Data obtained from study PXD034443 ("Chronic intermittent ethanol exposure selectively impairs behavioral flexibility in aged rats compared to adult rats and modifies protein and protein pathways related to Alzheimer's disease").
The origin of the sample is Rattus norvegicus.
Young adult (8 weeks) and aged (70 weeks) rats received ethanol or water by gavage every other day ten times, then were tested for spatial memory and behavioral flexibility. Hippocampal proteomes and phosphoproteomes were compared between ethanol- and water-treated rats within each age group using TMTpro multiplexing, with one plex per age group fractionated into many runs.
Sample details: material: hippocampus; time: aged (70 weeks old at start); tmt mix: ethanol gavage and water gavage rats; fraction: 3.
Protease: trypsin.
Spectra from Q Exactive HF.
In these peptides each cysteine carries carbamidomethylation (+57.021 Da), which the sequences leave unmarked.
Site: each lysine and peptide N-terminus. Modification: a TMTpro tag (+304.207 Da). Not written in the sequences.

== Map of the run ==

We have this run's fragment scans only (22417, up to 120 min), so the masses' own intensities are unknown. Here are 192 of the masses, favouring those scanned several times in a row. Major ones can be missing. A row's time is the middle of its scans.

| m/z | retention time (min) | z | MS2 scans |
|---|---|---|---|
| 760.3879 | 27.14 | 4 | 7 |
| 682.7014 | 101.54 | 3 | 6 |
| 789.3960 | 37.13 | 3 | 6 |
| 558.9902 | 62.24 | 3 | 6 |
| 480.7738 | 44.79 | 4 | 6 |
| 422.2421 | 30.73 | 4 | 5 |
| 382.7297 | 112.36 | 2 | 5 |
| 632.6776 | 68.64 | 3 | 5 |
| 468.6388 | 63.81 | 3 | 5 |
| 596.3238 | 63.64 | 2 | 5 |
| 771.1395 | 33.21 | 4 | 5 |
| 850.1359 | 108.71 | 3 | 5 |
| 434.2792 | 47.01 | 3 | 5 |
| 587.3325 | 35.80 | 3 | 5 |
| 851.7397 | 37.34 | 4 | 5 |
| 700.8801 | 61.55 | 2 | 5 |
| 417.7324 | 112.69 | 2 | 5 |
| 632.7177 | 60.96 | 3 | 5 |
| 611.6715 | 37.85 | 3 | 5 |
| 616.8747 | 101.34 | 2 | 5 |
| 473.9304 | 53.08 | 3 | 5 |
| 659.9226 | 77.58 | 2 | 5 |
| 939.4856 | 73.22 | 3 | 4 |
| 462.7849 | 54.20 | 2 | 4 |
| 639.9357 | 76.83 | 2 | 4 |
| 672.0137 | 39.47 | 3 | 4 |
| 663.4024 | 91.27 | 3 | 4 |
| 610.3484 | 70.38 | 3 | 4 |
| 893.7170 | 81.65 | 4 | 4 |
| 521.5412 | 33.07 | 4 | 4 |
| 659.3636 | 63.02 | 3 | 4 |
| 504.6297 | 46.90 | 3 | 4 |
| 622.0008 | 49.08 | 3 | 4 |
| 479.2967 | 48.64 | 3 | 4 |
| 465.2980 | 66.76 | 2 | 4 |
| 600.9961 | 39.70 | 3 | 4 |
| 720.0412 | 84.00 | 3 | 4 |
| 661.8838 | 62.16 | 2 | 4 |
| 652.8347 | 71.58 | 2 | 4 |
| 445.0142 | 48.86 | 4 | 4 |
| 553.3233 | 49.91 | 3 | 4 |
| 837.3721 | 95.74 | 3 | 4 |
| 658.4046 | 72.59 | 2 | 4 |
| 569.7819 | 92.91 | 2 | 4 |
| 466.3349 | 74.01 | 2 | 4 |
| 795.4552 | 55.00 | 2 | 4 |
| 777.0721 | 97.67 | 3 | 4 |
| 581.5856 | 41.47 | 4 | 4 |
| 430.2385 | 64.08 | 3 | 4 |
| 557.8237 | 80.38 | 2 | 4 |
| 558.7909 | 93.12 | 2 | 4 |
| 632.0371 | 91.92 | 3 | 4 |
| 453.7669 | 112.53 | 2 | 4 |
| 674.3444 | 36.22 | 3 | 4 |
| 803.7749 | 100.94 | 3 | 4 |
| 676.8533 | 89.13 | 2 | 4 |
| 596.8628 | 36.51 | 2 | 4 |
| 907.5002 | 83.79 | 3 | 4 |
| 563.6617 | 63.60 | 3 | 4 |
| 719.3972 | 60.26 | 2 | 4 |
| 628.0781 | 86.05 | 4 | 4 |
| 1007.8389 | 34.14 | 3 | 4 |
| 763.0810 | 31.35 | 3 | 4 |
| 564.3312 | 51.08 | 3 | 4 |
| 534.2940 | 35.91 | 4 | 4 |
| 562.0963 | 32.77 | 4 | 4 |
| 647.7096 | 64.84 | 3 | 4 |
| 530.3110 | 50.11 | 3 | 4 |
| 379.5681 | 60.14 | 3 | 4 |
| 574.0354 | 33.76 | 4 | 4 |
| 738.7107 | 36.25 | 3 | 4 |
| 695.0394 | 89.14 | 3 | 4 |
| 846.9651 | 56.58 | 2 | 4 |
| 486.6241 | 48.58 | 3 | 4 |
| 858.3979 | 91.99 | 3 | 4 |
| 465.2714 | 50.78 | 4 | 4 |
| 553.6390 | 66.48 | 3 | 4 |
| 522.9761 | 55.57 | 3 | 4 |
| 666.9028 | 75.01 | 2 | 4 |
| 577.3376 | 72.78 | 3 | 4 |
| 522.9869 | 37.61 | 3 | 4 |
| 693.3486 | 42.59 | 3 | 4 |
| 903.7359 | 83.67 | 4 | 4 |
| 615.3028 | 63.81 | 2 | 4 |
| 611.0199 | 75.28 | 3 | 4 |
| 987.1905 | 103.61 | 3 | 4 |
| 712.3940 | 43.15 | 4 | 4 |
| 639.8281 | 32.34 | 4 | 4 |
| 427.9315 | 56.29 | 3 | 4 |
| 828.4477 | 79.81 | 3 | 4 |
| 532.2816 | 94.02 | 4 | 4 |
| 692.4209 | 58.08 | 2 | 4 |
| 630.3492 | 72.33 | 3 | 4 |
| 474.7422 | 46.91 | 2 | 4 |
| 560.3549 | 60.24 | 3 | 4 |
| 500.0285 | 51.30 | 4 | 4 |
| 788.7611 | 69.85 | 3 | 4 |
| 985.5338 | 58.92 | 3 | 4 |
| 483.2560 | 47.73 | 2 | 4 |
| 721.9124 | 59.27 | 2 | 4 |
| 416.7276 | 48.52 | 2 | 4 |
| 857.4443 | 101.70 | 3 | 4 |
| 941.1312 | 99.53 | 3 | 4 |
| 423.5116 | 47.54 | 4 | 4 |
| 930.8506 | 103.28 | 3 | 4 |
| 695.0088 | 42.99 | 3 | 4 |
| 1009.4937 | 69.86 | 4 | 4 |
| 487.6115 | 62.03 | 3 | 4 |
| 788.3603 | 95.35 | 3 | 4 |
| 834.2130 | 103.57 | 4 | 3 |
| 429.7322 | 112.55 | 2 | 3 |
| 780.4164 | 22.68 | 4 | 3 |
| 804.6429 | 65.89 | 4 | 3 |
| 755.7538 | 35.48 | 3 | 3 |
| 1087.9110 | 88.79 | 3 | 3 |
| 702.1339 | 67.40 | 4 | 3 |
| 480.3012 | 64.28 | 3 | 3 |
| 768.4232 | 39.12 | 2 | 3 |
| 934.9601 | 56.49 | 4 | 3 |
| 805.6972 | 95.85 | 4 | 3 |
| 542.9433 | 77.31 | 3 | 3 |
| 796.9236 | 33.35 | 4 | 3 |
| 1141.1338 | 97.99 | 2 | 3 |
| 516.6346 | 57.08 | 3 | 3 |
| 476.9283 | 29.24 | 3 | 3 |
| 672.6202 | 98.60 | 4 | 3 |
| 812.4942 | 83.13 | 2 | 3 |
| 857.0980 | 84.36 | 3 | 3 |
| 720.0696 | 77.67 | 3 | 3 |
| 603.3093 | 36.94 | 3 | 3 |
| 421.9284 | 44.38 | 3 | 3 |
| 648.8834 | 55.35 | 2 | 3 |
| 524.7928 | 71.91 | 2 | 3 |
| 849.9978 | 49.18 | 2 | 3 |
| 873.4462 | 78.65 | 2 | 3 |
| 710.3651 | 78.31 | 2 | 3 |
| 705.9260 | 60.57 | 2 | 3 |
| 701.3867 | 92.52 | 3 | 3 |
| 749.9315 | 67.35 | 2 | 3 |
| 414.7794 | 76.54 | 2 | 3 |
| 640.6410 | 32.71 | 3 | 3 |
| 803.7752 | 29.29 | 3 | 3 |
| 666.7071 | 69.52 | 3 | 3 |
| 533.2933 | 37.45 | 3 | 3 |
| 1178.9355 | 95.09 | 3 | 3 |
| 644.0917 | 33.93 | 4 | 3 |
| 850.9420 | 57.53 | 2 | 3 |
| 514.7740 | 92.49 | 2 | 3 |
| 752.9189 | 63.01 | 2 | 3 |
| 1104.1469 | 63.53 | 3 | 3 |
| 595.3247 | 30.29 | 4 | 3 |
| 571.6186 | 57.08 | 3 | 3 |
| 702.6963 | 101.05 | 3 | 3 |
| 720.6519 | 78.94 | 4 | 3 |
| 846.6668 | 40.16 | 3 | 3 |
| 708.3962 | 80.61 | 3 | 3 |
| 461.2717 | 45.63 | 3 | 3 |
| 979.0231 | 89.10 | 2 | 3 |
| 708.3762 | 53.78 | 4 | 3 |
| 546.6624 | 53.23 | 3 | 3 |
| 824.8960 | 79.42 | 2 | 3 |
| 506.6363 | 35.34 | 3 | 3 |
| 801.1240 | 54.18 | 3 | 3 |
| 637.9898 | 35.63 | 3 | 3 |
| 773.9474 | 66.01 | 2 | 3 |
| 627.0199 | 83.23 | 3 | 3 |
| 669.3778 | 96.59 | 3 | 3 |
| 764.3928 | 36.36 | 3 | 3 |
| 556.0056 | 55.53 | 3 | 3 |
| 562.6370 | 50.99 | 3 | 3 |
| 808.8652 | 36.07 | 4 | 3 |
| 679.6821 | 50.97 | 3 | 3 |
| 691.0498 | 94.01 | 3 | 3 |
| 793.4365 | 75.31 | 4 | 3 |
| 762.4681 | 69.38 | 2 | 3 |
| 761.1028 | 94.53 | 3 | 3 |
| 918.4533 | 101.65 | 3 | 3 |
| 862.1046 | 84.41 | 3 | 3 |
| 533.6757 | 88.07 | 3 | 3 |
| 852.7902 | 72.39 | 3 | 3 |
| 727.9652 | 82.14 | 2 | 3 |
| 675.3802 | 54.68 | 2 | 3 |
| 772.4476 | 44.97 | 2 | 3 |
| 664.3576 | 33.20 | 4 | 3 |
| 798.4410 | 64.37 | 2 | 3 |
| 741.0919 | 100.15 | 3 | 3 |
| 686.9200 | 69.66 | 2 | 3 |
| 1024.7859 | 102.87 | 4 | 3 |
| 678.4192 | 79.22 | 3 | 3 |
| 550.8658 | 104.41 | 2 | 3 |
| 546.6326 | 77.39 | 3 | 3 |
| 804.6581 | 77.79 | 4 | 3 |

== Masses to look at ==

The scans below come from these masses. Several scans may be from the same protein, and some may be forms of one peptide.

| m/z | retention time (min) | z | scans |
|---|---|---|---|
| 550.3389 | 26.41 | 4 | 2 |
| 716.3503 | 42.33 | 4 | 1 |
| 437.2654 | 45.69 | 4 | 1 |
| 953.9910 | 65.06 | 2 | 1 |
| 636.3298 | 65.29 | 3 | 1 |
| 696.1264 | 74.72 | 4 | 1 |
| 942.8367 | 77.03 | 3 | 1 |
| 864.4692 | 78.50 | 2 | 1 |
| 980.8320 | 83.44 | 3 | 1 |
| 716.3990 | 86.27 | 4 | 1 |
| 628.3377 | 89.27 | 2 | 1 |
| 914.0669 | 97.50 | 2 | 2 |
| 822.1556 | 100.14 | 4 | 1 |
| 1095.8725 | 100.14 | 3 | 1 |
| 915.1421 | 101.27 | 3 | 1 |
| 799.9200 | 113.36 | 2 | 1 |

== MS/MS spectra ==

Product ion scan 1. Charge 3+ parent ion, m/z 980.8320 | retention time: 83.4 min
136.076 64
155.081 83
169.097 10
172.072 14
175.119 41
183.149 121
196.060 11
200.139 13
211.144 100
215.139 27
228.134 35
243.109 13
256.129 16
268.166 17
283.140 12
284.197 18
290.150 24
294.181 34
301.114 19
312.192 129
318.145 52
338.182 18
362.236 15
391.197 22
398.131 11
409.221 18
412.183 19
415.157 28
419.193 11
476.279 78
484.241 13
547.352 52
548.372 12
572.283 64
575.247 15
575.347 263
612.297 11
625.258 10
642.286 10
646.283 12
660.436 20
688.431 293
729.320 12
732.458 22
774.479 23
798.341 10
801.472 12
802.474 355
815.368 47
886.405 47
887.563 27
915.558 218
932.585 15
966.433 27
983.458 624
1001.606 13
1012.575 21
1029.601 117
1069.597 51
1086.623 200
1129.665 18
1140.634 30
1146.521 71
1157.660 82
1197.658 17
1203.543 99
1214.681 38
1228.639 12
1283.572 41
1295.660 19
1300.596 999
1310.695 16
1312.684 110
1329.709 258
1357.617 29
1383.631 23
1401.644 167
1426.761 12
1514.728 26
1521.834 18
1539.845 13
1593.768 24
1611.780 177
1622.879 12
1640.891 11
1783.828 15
Best hit: GNVLNLNGAGDPLTPGYPANEYAYR
Confidence: confident, 99%
Also possible: none in contention
Source protein: Glutamate carboxypeptidase 2 (Folh1, P70627)
Annotated peaks:
- Y immonium, 136.076
- int PG, 155.081
- int PA, 169.097
- int NG, 172.072
- y1, 175.119
- int PL-CO, 183.149
- int LN-CO, 200.139
- int PL, 211.144
- int LT, 215.139
- int LN, 228.134
- int NGA, 243.109
- int TPG, 256.129
- int PAN, 283.140
- int PLT-H2O, 294.181
- int GAGD, 301.114
- int PLT, 312.192
- int PGY, 318.145
- y2, 338.182
- b1, 362.236
- y3, 409.221
- int PANE, 412.183
- int TPGY, 419.193
- b2, 476.279
- a3, 547.352
- y4, 572.283
- int PANEY, 575.247
- b3, 575.347
- y11-NH3(2+), 642.286
- int PANEYA, 646.283
- a4, 660.436
- b4, 688.431
- a5, 774.479
- y6-NH3, 798.341
- b5, 802.474
- y6, 815.368
- y7, 886.405
- a6, 887.563
- b6, 915.558
- y8-NH3, 966.433
- y8, 983.458
- a7, 1001.606
- b7-NH3, 1012.575
- b7, 1029.601
- b8-NH3, 1069.597
- b8, 1086.623
- a9, 1129.665
- b9-NH3, 1140.634
- y9, 1146.521
- b9, 1157.660
- b10-NH3, 1197.658
- y10, 1203.543
- b10, 1214.681
- y11-NH3, 1283.572
- y11, 1300.596
- b11-NH3, 1312.684
- b11, 1329.709
- y12-H2O, 1383.631
- y12, 1401.644
- b12, 1426.761
- y13, 1514.728
- b13-H2O, 1521.834
- b13, 1539.845
- y14-H2O, 1593.768
- y14, 1611.780
- b14-H2O, 1622.879
- b14, 1640.891
- y16, 1783.828

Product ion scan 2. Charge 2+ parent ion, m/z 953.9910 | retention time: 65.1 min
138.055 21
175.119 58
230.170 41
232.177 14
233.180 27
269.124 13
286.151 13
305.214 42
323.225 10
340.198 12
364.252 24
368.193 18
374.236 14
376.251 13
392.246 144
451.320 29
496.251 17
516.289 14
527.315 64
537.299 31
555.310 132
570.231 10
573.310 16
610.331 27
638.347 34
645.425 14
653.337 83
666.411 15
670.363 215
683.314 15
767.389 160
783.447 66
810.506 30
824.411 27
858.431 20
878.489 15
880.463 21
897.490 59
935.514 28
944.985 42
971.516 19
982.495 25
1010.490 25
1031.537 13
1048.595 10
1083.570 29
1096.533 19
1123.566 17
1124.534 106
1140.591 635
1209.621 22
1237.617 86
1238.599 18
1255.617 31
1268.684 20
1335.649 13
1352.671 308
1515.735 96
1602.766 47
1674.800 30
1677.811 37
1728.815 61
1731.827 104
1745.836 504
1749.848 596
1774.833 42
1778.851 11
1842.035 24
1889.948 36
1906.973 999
Best hit: SYPDGWNLPGGGVQR
Confidence: confident, 99%
Also possible: none in contention
Source protein: Glutamate carboxypeptidase 2 (Folh1, P70627)
Annotated peaks:
- y1, 175.119
- int PGGG, 269.124
- y2-NH3, 286.151
- intact tag, 305.214
- a1, 364.252
- int PGGGV, 368.193
- b1, 392.246
- int PGGGVQ, 496.251
- y5, 516.289
- a2, 527.315
- b2-H2O, 537.299
- b2, 555.310
- int PDGWN, 570.231
- y6, 573.310
- y7-NH3, 653.337
- y7, 670.363
- int PDGWNL, 683.314
- b4, 767.389
- y8, 783.447
- b5, 824.411
- y9-NH3, 880.463
- y9, 897.490
- prec-H2O(2+), 944.985
- a6, 982.495
- b6, 1010.490
- y10, 1083.570
- a7, 1096.533
- y11-NH3, 1123.566
- b7, 1124.534
- y11, 1140.591
- a8, 1209.621
- b8, 1237.617
- y12-NH3, 1238.599
- y12, 1255.617
- y13-NH3, 1335.649
- y13, 1352.671
- y14, 1515.735
- prec, 1906.973

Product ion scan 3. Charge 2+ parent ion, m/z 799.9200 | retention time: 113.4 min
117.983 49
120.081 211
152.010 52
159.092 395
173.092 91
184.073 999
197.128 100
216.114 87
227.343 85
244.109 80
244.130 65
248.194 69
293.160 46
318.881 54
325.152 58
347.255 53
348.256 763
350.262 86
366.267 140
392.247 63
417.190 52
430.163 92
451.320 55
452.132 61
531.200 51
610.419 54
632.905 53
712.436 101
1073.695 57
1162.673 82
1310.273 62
Best hit: unidentified

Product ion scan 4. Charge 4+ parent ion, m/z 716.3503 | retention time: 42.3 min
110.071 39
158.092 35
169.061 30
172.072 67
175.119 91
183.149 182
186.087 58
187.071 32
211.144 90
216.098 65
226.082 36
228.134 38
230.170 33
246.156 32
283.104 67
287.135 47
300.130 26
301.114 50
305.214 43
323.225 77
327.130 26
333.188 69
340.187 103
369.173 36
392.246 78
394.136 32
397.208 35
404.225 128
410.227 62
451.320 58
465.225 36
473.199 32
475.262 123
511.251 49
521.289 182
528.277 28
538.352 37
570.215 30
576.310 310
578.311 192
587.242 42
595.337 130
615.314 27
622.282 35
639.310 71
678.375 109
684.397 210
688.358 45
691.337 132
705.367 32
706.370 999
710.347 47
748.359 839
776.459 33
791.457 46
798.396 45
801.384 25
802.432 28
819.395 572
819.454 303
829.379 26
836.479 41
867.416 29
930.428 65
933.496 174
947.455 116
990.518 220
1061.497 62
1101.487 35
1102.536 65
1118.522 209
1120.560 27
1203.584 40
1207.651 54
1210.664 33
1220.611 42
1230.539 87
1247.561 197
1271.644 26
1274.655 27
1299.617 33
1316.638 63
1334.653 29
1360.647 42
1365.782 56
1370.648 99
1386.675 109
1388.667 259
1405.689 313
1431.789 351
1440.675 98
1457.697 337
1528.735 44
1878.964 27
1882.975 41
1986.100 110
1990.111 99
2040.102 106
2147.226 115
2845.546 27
Best hit: SEGQLNGETNAPIEGNQAGDTAASAR
Confidence: confident, 99%
Also possible: none in contention
Source protein: Protein SON (Son, F1MAQ7)
Annotated peaks:
- y1-NH3, 158.092
- int EG-H2O, 169.061
- int NG, 172.072
- y1, 175.119
- int PI-CO, 183.149
- int GQ, 186.087
- int EG, 187.071
- int PI, 211.144
- int TN, 216.098
- int LN, 228.134
- y2, 246.156
- int NGE-H2O, 283.104
- int TNA, 287.135
- int GNQ, 300.130
- int NGE, 301.114
- intact tag, 305.214
- y3, 333.188
- int PIE, 340.187
- b1, 392.246
- int PIEG, 397.208
- y4, 404.225
- y10-H2O(2+), 465.225
- y5, 475.262
- int PIEGN, 511.251
- b2, 521.289
- y6, 576.310
- b3, 578.311
- int PIEGNQ, 639.310
- a4, 678.375
- b4-H2O, 688.358
- y7, 691.337
- b4, 706.370
- y8, 748.359
- a5, 791.457
- y9-H2O, 801.384
- b5-NH3, 802.432
- y9, 819.395
- b5, 819.454
- y10-NH3, 930.428
- b6, 933.496
- y10, 947.455
- b7, 990.518
- y11, 1061.497
- y12-NH3, 1101.487
- b8-NH3, 1102.536
- y12, 1118.522
- b9-NH3, 1203.584
- b9, 1220.611
- y13-NH3, 1230.539
- y13, 1247.561
- b10-H2O, 1316.638
- b10, 1334.653
- y14, 1360.647
- b11-NH3, 1388.667
- b11, 1405.689
- y15-NH3, 1440.675
- y15, 1457.697
- y16, 1528.735

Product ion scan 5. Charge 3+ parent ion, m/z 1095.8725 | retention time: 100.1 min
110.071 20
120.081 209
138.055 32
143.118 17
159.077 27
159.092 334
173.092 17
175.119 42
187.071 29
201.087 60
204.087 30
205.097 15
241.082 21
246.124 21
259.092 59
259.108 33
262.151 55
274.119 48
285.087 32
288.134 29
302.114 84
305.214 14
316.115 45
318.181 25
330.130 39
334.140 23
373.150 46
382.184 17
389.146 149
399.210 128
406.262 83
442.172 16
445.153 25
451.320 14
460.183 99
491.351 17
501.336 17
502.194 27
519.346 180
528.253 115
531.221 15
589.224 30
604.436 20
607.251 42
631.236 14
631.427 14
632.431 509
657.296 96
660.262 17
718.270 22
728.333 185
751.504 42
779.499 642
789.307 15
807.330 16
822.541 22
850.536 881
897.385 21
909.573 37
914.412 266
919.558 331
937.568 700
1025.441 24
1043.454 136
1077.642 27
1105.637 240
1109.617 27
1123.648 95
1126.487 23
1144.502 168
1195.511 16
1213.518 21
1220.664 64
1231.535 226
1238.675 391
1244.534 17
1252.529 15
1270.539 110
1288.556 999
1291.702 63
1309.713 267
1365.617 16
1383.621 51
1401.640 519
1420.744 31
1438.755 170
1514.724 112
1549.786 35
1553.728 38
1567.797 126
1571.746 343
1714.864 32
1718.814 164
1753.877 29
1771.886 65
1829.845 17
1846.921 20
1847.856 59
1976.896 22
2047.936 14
Best hit: TILFASWDAEEFGLLGSTEWAEEHSR
Confidence: confident, 99%
Also possible: none in contention
Source protein: Glutamate carboxypeptidase 2 (Folh1, P70627)
Annotated peaks:
- H immonium, 110.071
- F immonium, 120.081
- int AS, 159.077
- W immonium, 159.092
- int AE-CO, 173.092
- y1, 175.119
- int DA, 187.071
- int AE, 201.087
- int FG, 205.097
- int EE-H2O, 241.082
- int SW-CO, 246.124
- int EE, 259.092
- y2, 262.151
- int SW, 274.119
- int WD, 302.114
- intact tag, 305.214
- int DAE, 316.115
- int FGL, 318.181
- int AEE, 330.130
- int EFG, 334.140
- int WDA, 373.150
- y3-NH3, 382.184
- int SWD, 389.146
- y3, 399.210
- b1, 406.262
- int DAEE, 445.153
- int ASWD, 460.183
- a2, 491.351
- b2-H2O, 501.336
- int WDAE, 502.194
- b2, 519.346
- y4, 528.253
- a3, 604.436
- b3, 632.431
- y5, 657.296
- y6, 728.333
- a4, 751.504
- b4, 779.499
- a5, 822.541
- b5, 850.536
- y7-NH3, 897.385
- a6, 909.573
- y7, 914.412
- b6-H2O, 919.558
- b6, 937.568
- y8-H2O, 1025.441
- y8, 1043.454
- b7-H2O, 1105.637
- b7, 1123.648
- y9-H2O, 1126.487
- y9, 1144.502
- y10-H2O, 1213.518
- b8-H2O, 1220.664
- y10, 1231.535
- b8, 1238.675
- y11-H2O, 1270.539
- y11, 1288.556
- b9-H2O, 1291.702
- b9, 1309.713
- y12-H2O, 1383.621
- y12, 1401.640
- b10-H2O, 1420.744
- b10, 1438.755
- y13, 1514.724
- b11-H2O, 1549.786
- y14-H2O, 1553.728
- b11, 1567.797
- y14, 1571.746
- b12, 1714.864
- y15, 1718.814
- b13-H2O, 1753.877
- b13, 1771.886
- y16-H2O, 1829.845
- y16, 1847.856
- y17, 1976.896
- y18, 2047.936

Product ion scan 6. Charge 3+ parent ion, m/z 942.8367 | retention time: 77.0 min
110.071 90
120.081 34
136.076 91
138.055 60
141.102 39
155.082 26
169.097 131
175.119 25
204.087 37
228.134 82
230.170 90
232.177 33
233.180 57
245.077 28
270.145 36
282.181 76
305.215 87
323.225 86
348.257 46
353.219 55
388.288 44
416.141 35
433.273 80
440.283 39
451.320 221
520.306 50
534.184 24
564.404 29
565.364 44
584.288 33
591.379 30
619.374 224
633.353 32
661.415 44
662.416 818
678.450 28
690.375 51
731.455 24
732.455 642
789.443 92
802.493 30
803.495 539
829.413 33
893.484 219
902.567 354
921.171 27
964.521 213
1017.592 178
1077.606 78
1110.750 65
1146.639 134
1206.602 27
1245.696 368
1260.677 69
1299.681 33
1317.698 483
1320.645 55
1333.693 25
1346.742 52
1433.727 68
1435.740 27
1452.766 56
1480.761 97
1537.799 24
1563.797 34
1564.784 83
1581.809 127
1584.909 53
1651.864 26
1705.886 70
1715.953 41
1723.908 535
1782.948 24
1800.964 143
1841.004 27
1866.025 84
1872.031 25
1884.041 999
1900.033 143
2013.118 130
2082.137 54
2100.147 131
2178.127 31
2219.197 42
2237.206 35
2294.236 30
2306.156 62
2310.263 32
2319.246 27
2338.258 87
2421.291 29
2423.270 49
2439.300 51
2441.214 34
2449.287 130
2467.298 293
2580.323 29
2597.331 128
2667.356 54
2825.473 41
Best hit: GASVLAVDENGYTPALACAPNK
Confidence: confident, 99%
Also possible: none in contention
Source protein: Ankyrin repeat domain 28 (Ankrd28, A0A8I6APS9)
Annotated peaks:
- Y immonium, 136.076
- int PA-CO, 141.102
- int PA, 169.097
- int DE, 245.077
- int TPA, 270.145
- int PAL, 282.181
- intact tag, 305.215
- int PALA, 353.219
- int DENG, 416.141
- b2, 433.273
- y1, 451.320
- b3, 520.306
- y2, 565.364
- int PALACA, 584.288
- a4, 591.379
- b4, 619.374
- y3, 662.416
- b5, 732.455
- b6, 803.495
- y5, 893.484
- b7, 902.567
- y6, 964.521
- b8, 1017.592
- y7, 1077.606
- b9, 1146.639
- y9, 1245.696
- b10, 1260.677
- b11-H2O, 1299.681
- b11, 1317.698
- y10, 1346.742
- a12, 1452.766
- b12, 1480.761
- b13-H2O, 1563.797
- b13-NH3, 1564.784
- b13, 1581.809

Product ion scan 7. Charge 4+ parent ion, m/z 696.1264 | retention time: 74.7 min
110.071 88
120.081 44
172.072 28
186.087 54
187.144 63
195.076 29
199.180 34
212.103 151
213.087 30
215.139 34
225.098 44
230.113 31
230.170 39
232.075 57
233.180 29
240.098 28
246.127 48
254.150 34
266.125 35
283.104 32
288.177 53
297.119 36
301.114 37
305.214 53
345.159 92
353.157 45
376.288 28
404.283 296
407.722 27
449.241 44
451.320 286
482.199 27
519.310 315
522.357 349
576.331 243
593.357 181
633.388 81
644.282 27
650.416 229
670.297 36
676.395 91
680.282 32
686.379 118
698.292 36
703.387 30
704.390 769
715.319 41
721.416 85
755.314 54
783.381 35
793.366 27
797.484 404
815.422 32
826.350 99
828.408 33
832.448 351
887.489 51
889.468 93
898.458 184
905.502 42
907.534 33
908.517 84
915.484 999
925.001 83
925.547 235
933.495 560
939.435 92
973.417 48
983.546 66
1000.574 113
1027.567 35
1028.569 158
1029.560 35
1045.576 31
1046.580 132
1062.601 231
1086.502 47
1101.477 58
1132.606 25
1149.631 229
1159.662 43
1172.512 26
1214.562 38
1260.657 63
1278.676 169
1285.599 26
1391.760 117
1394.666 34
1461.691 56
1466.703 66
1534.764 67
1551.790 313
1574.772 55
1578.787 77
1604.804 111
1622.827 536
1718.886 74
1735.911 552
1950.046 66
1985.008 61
Best hit: VDGQQTIIACIESHQFQAK
Confidence: confident, 99%
Also possible: none in contention
Source protein: F-actin-capping protein subunit alpha-2 (Capza2, Q3T1K5)
Annotated peaks:
- H immonium, 110.071
- F immonium, 120.081
- int GQ, 186.087
- int TI-CO, 187.144
- int QT-H2O, 212.103
- int TI, 215.139
- int SH, 225.098
- int QT, 230.113
- int AC, 232.075
- int HQ, 266.125
- int DGQ, 301.114
- intact tag, 305.214
- int IAC, 345.159
- int SHQ, 353.157
- a1, 376.288
- b1, 404.283
- y1, 451.320
- int ESHQ, 482.199
- b2, 519.310
- y2, 522.357
- b3, 576.331
- y3-NH3, 633.388
- y3, 650.416
- a4, 676.395
- b4-H2O, 686.379
- b4, 704.390
- y4, 797.484
- b5-NH3, 815.422
- b5, 832.448
- a6, 905.502
- y5-NH3, 908.517
- b6-H2O, 915.484
- y13(2+), 925.001
- y5, 925.547
- b6, 933.495
- b7-H2O, 1028.569
- b7-NH3, 1029.560
- y6-NH3, 1045.576
- b7, 1046.580
- y6, 1062.601
- y7-NH3, 1132.606
- y7, 1149.631
- b8, 1159.662
- y8-H2O, 1260.657
- y8, 1278.676
- y9, 1391.760
- y10-NH3, 1534.764
- y10, 1551.790
- y11-H2O, 1604.804
- y11, 1622.827
- y12-NH3, 1718.886
- y12, 1735.911
- y14, 1950.046
- b15, 1985.008

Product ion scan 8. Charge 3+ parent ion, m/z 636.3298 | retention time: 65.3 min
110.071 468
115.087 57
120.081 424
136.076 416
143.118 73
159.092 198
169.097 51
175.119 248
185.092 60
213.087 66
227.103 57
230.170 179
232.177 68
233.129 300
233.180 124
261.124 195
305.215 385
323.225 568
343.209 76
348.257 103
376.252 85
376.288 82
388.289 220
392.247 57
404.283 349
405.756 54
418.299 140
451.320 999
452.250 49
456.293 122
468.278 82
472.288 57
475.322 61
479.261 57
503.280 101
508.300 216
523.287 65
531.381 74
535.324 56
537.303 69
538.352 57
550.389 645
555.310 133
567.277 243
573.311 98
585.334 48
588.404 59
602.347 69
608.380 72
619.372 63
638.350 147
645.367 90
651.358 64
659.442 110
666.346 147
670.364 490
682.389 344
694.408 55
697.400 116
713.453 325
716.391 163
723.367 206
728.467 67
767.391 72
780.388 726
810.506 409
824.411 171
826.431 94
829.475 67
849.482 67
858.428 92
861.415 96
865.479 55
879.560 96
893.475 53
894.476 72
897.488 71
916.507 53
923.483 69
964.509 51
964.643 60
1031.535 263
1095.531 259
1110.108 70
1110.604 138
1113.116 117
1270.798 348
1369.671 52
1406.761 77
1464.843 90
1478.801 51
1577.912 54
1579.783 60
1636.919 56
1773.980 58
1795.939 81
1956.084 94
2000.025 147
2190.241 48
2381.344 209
Same neutral mass as scan 2, at another charge and at about the same time. Shared peaks include that scan's b1, b2, b4, b5, y1, y6, y7 and y9.
Best hit: SYPDGWNLPGGGVQR
Confidence: fairly confident, 90%
Also possible: none in contention
Source protein: Glutamate carboxypeptidase 2 (Folh1, P70627)
Annotated peaks:
- Y immonium, 136.076
- W immonium, 159.092
- y1, 175.119
- intact tag, 305.215
- b1, 392.247
- b2-H2O, 537.303
- b2, 555.310
- y6, 573.311
- y7, 670.364
- b4, 767.391
- b5, 824.411
- y9, 897.488

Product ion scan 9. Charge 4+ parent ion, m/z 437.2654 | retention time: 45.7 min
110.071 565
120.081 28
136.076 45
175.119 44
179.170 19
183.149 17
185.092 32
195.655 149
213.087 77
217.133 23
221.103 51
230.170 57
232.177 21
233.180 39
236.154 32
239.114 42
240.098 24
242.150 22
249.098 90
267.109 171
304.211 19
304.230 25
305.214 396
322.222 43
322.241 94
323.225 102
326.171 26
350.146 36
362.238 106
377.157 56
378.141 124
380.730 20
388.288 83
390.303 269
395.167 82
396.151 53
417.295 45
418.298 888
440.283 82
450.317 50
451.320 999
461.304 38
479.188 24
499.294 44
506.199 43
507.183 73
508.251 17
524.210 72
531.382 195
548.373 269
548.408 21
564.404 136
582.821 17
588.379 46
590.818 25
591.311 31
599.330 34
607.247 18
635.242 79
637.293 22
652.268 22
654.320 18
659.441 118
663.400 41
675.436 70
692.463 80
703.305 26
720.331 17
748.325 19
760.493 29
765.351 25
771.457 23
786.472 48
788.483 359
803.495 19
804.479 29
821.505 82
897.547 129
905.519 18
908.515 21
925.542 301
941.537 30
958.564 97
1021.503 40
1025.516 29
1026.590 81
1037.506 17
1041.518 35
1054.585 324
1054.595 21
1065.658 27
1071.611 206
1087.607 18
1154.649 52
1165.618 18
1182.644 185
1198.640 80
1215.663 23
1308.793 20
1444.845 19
Best hit: ILQEHEQIK
Confidence: confident, 99%
Also possible: none in contention
Source protein: Eukaryotic translation initiation factor 3 subunit A (Eif3a, Q1JU68)
Annotated peaks:
- H immonium, 110.071
- int EH-CO, 239.114
- int LQ, 242.150
- int EH-H2O, 249.098
- int EH, 267.109
- intact tag, 305.214
- int QEH-H2O, 377.157
- int EHE-H2O, 378.141
- a1, 390.303
- int QEH, 395.167
- int EHE, 396.151
- b1, 418.298
- y1, 451.320
- int LQEH, 508.251
- int QEHE, 524.210
- b2, 531.382
- y2, 564.404
- b7-H2O(2+), 582.821
- y7-H2O(2+), 599.330
- b3, 659.441
- y3-NH3, 675.436
- y3, 692.463
- a4, 760.493
- b4-NH3, 771.457
- b4, 788.483
- y4-H2O, 803.495
- y4-NH3, 804.479
- y4, 821.505
- a5, 897.547
- b5-NH3, 908.515
- b5, 925.542
- y5-NH3, 941.537
- y5, 958.564
- a6, 1026.590
- b6, 1054.585
- y6, 1087.607
- a7, 1154.649
- b7-NH3, 1165.618
- b7, 1182.644
- y7-NH3, 1198.640
- y7, 1215.663

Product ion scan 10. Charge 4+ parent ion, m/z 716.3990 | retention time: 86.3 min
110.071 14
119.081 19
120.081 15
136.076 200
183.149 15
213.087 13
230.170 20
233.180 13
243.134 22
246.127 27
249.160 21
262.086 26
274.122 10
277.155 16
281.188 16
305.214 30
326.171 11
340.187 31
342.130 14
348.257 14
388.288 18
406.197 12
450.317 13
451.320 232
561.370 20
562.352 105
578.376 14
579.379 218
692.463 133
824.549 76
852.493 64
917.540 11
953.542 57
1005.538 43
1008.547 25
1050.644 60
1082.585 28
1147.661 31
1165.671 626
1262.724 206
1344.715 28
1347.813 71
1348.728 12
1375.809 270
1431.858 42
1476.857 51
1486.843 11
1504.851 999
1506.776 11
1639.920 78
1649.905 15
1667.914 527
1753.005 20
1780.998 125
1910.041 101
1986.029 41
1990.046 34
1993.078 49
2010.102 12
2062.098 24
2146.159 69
Best hit: unknown

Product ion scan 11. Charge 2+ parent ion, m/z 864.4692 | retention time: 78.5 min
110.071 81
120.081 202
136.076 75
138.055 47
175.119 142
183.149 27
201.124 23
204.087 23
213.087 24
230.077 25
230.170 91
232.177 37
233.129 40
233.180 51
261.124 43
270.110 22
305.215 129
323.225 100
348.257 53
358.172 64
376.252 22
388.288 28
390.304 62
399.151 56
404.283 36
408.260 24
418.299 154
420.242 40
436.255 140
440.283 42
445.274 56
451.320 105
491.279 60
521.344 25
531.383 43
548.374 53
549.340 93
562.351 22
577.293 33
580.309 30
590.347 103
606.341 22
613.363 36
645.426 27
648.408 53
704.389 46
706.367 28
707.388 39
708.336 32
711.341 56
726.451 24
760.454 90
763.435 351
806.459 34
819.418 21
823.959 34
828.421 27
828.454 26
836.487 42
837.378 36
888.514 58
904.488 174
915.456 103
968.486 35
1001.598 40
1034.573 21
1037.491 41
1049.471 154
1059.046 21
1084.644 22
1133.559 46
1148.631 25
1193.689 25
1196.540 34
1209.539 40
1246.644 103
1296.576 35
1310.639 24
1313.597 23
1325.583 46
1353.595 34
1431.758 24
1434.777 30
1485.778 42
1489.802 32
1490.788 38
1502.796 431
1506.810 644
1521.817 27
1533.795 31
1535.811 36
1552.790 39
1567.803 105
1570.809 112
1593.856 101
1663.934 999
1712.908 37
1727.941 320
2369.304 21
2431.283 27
Best hit: ILNDQLM[Oxidation]YLER
Confidence: fairly confident, 90%
Also possible: none in contention
Source protein: Glutamate carboxypeptidase 2 (Folh1, P70627)
Annotated peaks:
- Y immonium, 136.076
- y1, 175.119
- intact tag, 305.215
- a1, 390.304
- b1, 418.299
- b2, 531.383
- y4, 580.309
- b3, 645.426
- b4, 760.454
- b5, 888.514
- y7-CH4SO, 904.488
- y7, 968.486
- b6, 1001.598
- y9-CH4SO, 1133.559
- b7, 1148.631
- y10-CH4SO, 1246.644
- y10, 1310.639
- b10-H2O, 1535.811
- prec, 1727.941

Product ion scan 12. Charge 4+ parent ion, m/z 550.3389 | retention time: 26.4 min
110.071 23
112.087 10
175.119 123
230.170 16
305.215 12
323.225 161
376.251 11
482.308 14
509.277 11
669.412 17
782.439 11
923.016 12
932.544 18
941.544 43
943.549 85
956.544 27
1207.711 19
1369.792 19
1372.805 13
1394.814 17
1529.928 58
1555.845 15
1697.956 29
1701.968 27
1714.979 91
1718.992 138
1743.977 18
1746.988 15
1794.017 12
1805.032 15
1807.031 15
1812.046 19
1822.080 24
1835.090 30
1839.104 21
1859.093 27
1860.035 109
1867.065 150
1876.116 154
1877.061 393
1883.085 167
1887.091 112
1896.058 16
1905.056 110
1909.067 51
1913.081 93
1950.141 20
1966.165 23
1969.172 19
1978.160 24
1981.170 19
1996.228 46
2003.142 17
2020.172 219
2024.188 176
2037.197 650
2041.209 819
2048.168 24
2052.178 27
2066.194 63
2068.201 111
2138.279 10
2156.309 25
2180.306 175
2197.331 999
Best hit: unidentified

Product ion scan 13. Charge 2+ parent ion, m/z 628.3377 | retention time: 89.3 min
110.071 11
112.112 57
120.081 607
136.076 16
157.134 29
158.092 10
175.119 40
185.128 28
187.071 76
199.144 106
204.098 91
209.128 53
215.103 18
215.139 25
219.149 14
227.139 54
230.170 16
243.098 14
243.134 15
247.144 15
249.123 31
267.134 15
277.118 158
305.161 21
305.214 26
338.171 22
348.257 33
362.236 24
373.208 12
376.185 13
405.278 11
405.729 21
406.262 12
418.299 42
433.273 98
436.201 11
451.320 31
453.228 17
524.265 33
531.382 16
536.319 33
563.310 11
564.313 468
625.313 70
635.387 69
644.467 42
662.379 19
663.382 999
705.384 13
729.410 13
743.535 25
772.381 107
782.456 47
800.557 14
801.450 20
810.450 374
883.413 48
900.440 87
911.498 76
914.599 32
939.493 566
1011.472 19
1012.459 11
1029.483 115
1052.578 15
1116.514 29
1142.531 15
Best hit: GAMVFELAN
Confidence: confident, 99%
Also possible: none in contention
Source protein: Glutamate carboxypeptidase 2 (Folh1, P70627)
Annotated peaks:
- F immonium, 120.081
- int LA-CO, 157.134
- int LA, 185.128
- y2-NH3, 187.071
- y2, 204.098
- int EL-CO, 215.139
- int VF-CO, 219.149
- int EL, 243.134
- int VF, 247.144
- int FE-CO, 249.123
- int FE, 277.118
- intact tag, 305.214
- b1, 362.236
- int VFE, 376.185
- a2, 405.278
- b2, 433.273
- a3, 536.319
- b3, 564.313
- a4, 635.387
- b4, 663.382
- a5, 782.456
- b5, 810.450
- a6, 911.498
- b6, 939.493
- b7, 1052.578

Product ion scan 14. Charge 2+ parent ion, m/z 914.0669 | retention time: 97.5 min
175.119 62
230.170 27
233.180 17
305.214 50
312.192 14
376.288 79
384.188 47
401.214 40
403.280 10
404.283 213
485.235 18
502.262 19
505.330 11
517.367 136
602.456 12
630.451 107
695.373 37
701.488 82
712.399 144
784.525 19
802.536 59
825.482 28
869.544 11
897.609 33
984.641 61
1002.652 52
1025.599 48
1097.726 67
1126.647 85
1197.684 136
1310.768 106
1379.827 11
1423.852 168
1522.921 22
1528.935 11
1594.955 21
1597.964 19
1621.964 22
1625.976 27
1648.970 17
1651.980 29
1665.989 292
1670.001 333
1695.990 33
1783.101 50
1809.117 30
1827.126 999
Best hit: VLLATLSIPITPER
Confidence: confident, 99%
Also possible: none in contention
Source protein: Eukaryotic translation initiation factor 3 subunit A (Eif3a, Q1JU68)
Annotated peaks:
- y1, 175.119
- intact tag, 305.214
- int PIT, 312.192
- a1, 376.288
- y3-NH3, 384.188
- y3, 401.214
- b1, 404.283
- y4-NH3, 485.235
- y4, 502.262
- b2, 517.367
- a3, 602.456
- b3, 630.451
- y6-NH3, 695.373
- b4, 701.488
- y6, 712.399
- b5-H2O, 784.525
- b5, 802.536
- y7, 825.482
- b6-H2O, 897.609
- b7-H2O, 984.641
- b7, 1002.652
- y9, 1025.599
- b8-H2O, 1097.726
- y10, 1126.647
- y11, 1197.684
- y12, 1310.768
- y13, 1423.852
- prec, 1827.126

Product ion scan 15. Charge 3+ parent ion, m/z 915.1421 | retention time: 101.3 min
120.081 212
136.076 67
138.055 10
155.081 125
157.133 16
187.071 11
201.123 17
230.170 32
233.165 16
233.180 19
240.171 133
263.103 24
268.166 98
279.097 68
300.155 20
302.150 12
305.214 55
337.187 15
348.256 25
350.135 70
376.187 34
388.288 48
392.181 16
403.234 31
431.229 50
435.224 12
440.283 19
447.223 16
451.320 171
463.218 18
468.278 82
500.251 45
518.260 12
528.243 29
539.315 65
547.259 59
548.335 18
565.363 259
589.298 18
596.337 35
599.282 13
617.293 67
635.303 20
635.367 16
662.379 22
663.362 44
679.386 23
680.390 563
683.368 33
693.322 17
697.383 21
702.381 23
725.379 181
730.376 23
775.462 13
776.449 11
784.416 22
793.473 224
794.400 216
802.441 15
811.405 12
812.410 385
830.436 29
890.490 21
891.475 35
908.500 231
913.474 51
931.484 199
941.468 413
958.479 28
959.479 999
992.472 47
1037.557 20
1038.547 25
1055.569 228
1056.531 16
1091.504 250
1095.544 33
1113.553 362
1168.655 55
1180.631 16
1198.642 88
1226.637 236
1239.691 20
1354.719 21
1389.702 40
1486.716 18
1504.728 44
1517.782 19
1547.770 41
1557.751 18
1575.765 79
Best hit: YAGESFPGIYDALFDIN[Deamidated]NK
Confidence: confident, 98%
Also possible: none in contention
Source protein: Glutamate carboxypeptidase 2 (Folh1, P70627)
Annotated peaks:
- F immonium, 120.081
- Y immonium, 136.076
- int PG, 155.081
- int GE, 187.071
- int FD, 263.103
- int PGI, 268.166
- int YD, 279.097
- int DAL, 300.155
- int FPG, 302.150
- intact tag, 305.214
- int YDA, 350.135
- int LFD, 376.187
- int IYD, 392.181
- int PGIY, 431.229
- a1, 440.283
- int DALF, 447.223
- y1, 451.320
- int IYDA, 463.218
- b1, 468.278
- b2, 539.315
- y2-NH3, 548.335
- y2, 565.363
- b3, 596.337
- int PGIYDA, 617.293
- y3-H2O, 662.379
- y3-NH3, 663.362
- y3, 680.390
- a4, 697.383
- b4, 725.379
- y4-H2O, 775.462
- y4-NH3, 776.449
- a5, 784.416
- y4, 793.473
- b5-H2O, 794.400
- b5, 812.410
- y5-H2O, 890.490
- y5-NH3, 891.475
- y5, 908.500
- a6, 931.484
- b6-H2O, 941.468
- b6, 959.479
- y6-H2O, 1037.557
- y6-NH3, 1038.547
- y6, 1055.569
- b7, 1056.531
- b8-H2O, 1095.544
- b8, 1113.553
- y7, 1168.655
- a9, 1198.642
- b9, 1226.637
- y8, 1239.691
- y9, 1354.719
- b10, 1389.702
- b11-H2O, 1486.716
- b11, 1504.728
- y10, 1517.782
- a12, 1547.770
- b12-H2O, 1557.751
- b12, 1575.765

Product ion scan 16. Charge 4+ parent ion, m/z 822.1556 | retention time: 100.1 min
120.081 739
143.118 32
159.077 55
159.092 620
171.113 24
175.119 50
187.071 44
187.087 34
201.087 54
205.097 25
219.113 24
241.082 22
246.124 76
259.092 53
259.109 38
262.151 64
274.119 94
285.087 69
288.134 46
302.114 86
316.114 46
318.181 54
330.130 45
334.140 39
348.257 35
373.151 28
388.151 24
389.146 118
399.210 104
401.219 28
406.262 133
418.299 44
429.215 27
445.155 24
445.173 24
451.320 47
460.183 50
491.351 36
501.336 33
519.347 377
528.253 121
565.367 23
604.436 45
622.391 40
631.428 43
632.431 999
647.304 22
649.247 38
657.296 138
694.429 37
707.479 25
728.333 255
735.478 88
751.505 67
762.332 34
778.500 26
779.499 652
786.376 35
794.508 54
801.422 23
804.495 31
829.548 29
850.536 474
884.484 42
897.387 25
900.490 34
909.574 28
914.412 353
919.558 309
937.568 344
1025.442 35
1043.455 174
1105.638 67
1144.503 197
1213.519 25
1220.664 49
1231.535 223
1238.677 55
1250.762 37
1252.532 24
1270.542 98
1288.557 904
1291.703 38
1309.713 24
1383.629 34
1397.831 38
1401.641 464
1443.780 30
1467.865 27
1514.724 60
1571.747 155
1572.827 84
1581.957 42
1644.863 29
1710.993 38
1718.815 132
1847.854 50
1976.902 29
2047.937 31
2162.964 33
The same neutral mass as scan 5, at another charge and at about the same time. Recurring here: scan 5's y11, y12, y13, y14, y15, y16, y17 and y18.
Best hit: TILFASWDAEEFGLLGSTEWAEEHSR
Confidence: confident, 99%
Also possible: none in contention
Source protein: Glutamate carboxypeptidase 2 (Folh1, P70627)
Annotated peaks:
- F immonium, 120.081
- int GL-CO, 143.118
- int AS, 159.077
- W immonium, 159.092
- int GL, 171.113
- y1, 175.119
- int DA, 187.071
- int AE, 201.087
- int FG, 205.097
- int FA, 219.113
- int EE-H2O, 241.082
- int SW-CO, 246.124
- int EE, 259.092
- y2, 262.151
- int SW, 274.119
- int WD, 302.114
- int DAE, 316.114
- int FGL, 318.181
- int AEE, 330.130
- int EFG, 334.140
- int WDA, 373.151
- int SWD, 389.146
- y3, 399.210
- b1, 406.262
- int DAEE, 445.155
- int ASWD, 460.183
- a2, 491.351
- b2-H2O, 501.336
- b2, 519.347
- y4, 528.253
- a3, 604.436
- b3, 632.431
- y5, 657.296
- y6, 728.333
- a4, 751.505
- b4, 779.499
- y14(2+), 786.376
- b5, 850.536
- y7-NH3, 897.387
- a6, 909.574
- y7, 914.412
- b6-H2O, 919.558
- b6, 937.568
- y8-H2O, 1025.442
- y8, 1043.455
- b7-H2O, 1105.638
- y9, 1144.503
- y10-H2O, 1213.519
- b8-H2O, 1220.664
- y10, 1231.535
- b8, 1238.677
- y11-H2O, 1270.542
- y11, 1288.557
- b9-H2O, 1291.703
- b9, 1309.713
- y12-H2O, 1383.629
- y12, 1401.641
- y13, 1514.724
- y14, 1571.747
- y15, 1718.815
- y16, 1847.854
- y17, 1976.902
- y18, 2047.937
- y19, 2162.964

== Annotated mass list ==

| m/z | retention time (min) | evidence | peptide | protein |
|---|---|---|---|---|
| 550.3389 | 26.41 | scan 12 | no label | - |
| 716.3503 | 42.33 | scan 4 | SEGQLNGETNAPIEGNQAGDTAASAR | Son |
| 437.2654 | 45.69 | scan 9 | ILQEHEQIK | Eif3a |
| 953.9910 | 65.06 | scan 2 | SYPDGWNLPGGGVQR | Folh1 |
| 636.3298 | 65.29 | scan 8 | SYPDGWNLPGGGVQR | Folh1 |
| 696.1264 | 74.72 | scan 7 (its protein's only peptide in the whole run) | VDGQQTIIACIESHQFQAK | Capza2 (rests on one peptide) |
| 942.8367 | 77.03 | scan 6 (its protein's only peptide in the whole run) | GASVLAVDENGYTPALACAPNK | Ankrd28 (rests on one peptide) |
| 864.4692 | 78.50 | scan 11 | ILNDQLM[Oxidation]YLER | Folh1 |
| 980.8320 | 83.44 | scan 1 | GNVLNLNGAGDPLTPGYPANEYAYR | Folh1 |
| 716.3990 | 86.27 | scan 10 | no label | - |
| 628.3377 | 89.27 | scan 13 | GAMVFELAN | Folh1 |
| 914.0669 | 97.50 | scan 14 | VLLATLSIPITPER | Eif3a |
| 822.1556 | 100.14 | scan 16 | TILFASWDAEEFGLLGSTEWAEEHSR | Folh1 |
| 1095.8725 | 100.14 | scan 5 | TILFASWDAEEFGLLGSTEWAEEHSR | Folh1 |
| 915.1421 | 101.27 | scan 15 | YAGESFPGIYDALFDIN[Deamidated]NK | Folh1 |
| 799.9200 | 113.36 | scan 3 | no label | - |

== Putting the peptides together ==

- Scans 1, 2, 5, 8, 11, 13, 15 and 16: 6 peptides of Glutamate carboxypeptidase 2 (Folh1, P70627). These scans cover residues 243-282, 417-442, 583-591, 665-675 and 702-720 of its 752 residues.
- Scans 9 and 14: 2 peptides of Eukaryotic translation initiation factor 3 subunit A (Eif3a, Q1JU68). These scans cover residues 322-335 and 624-632 of its 1354 residues.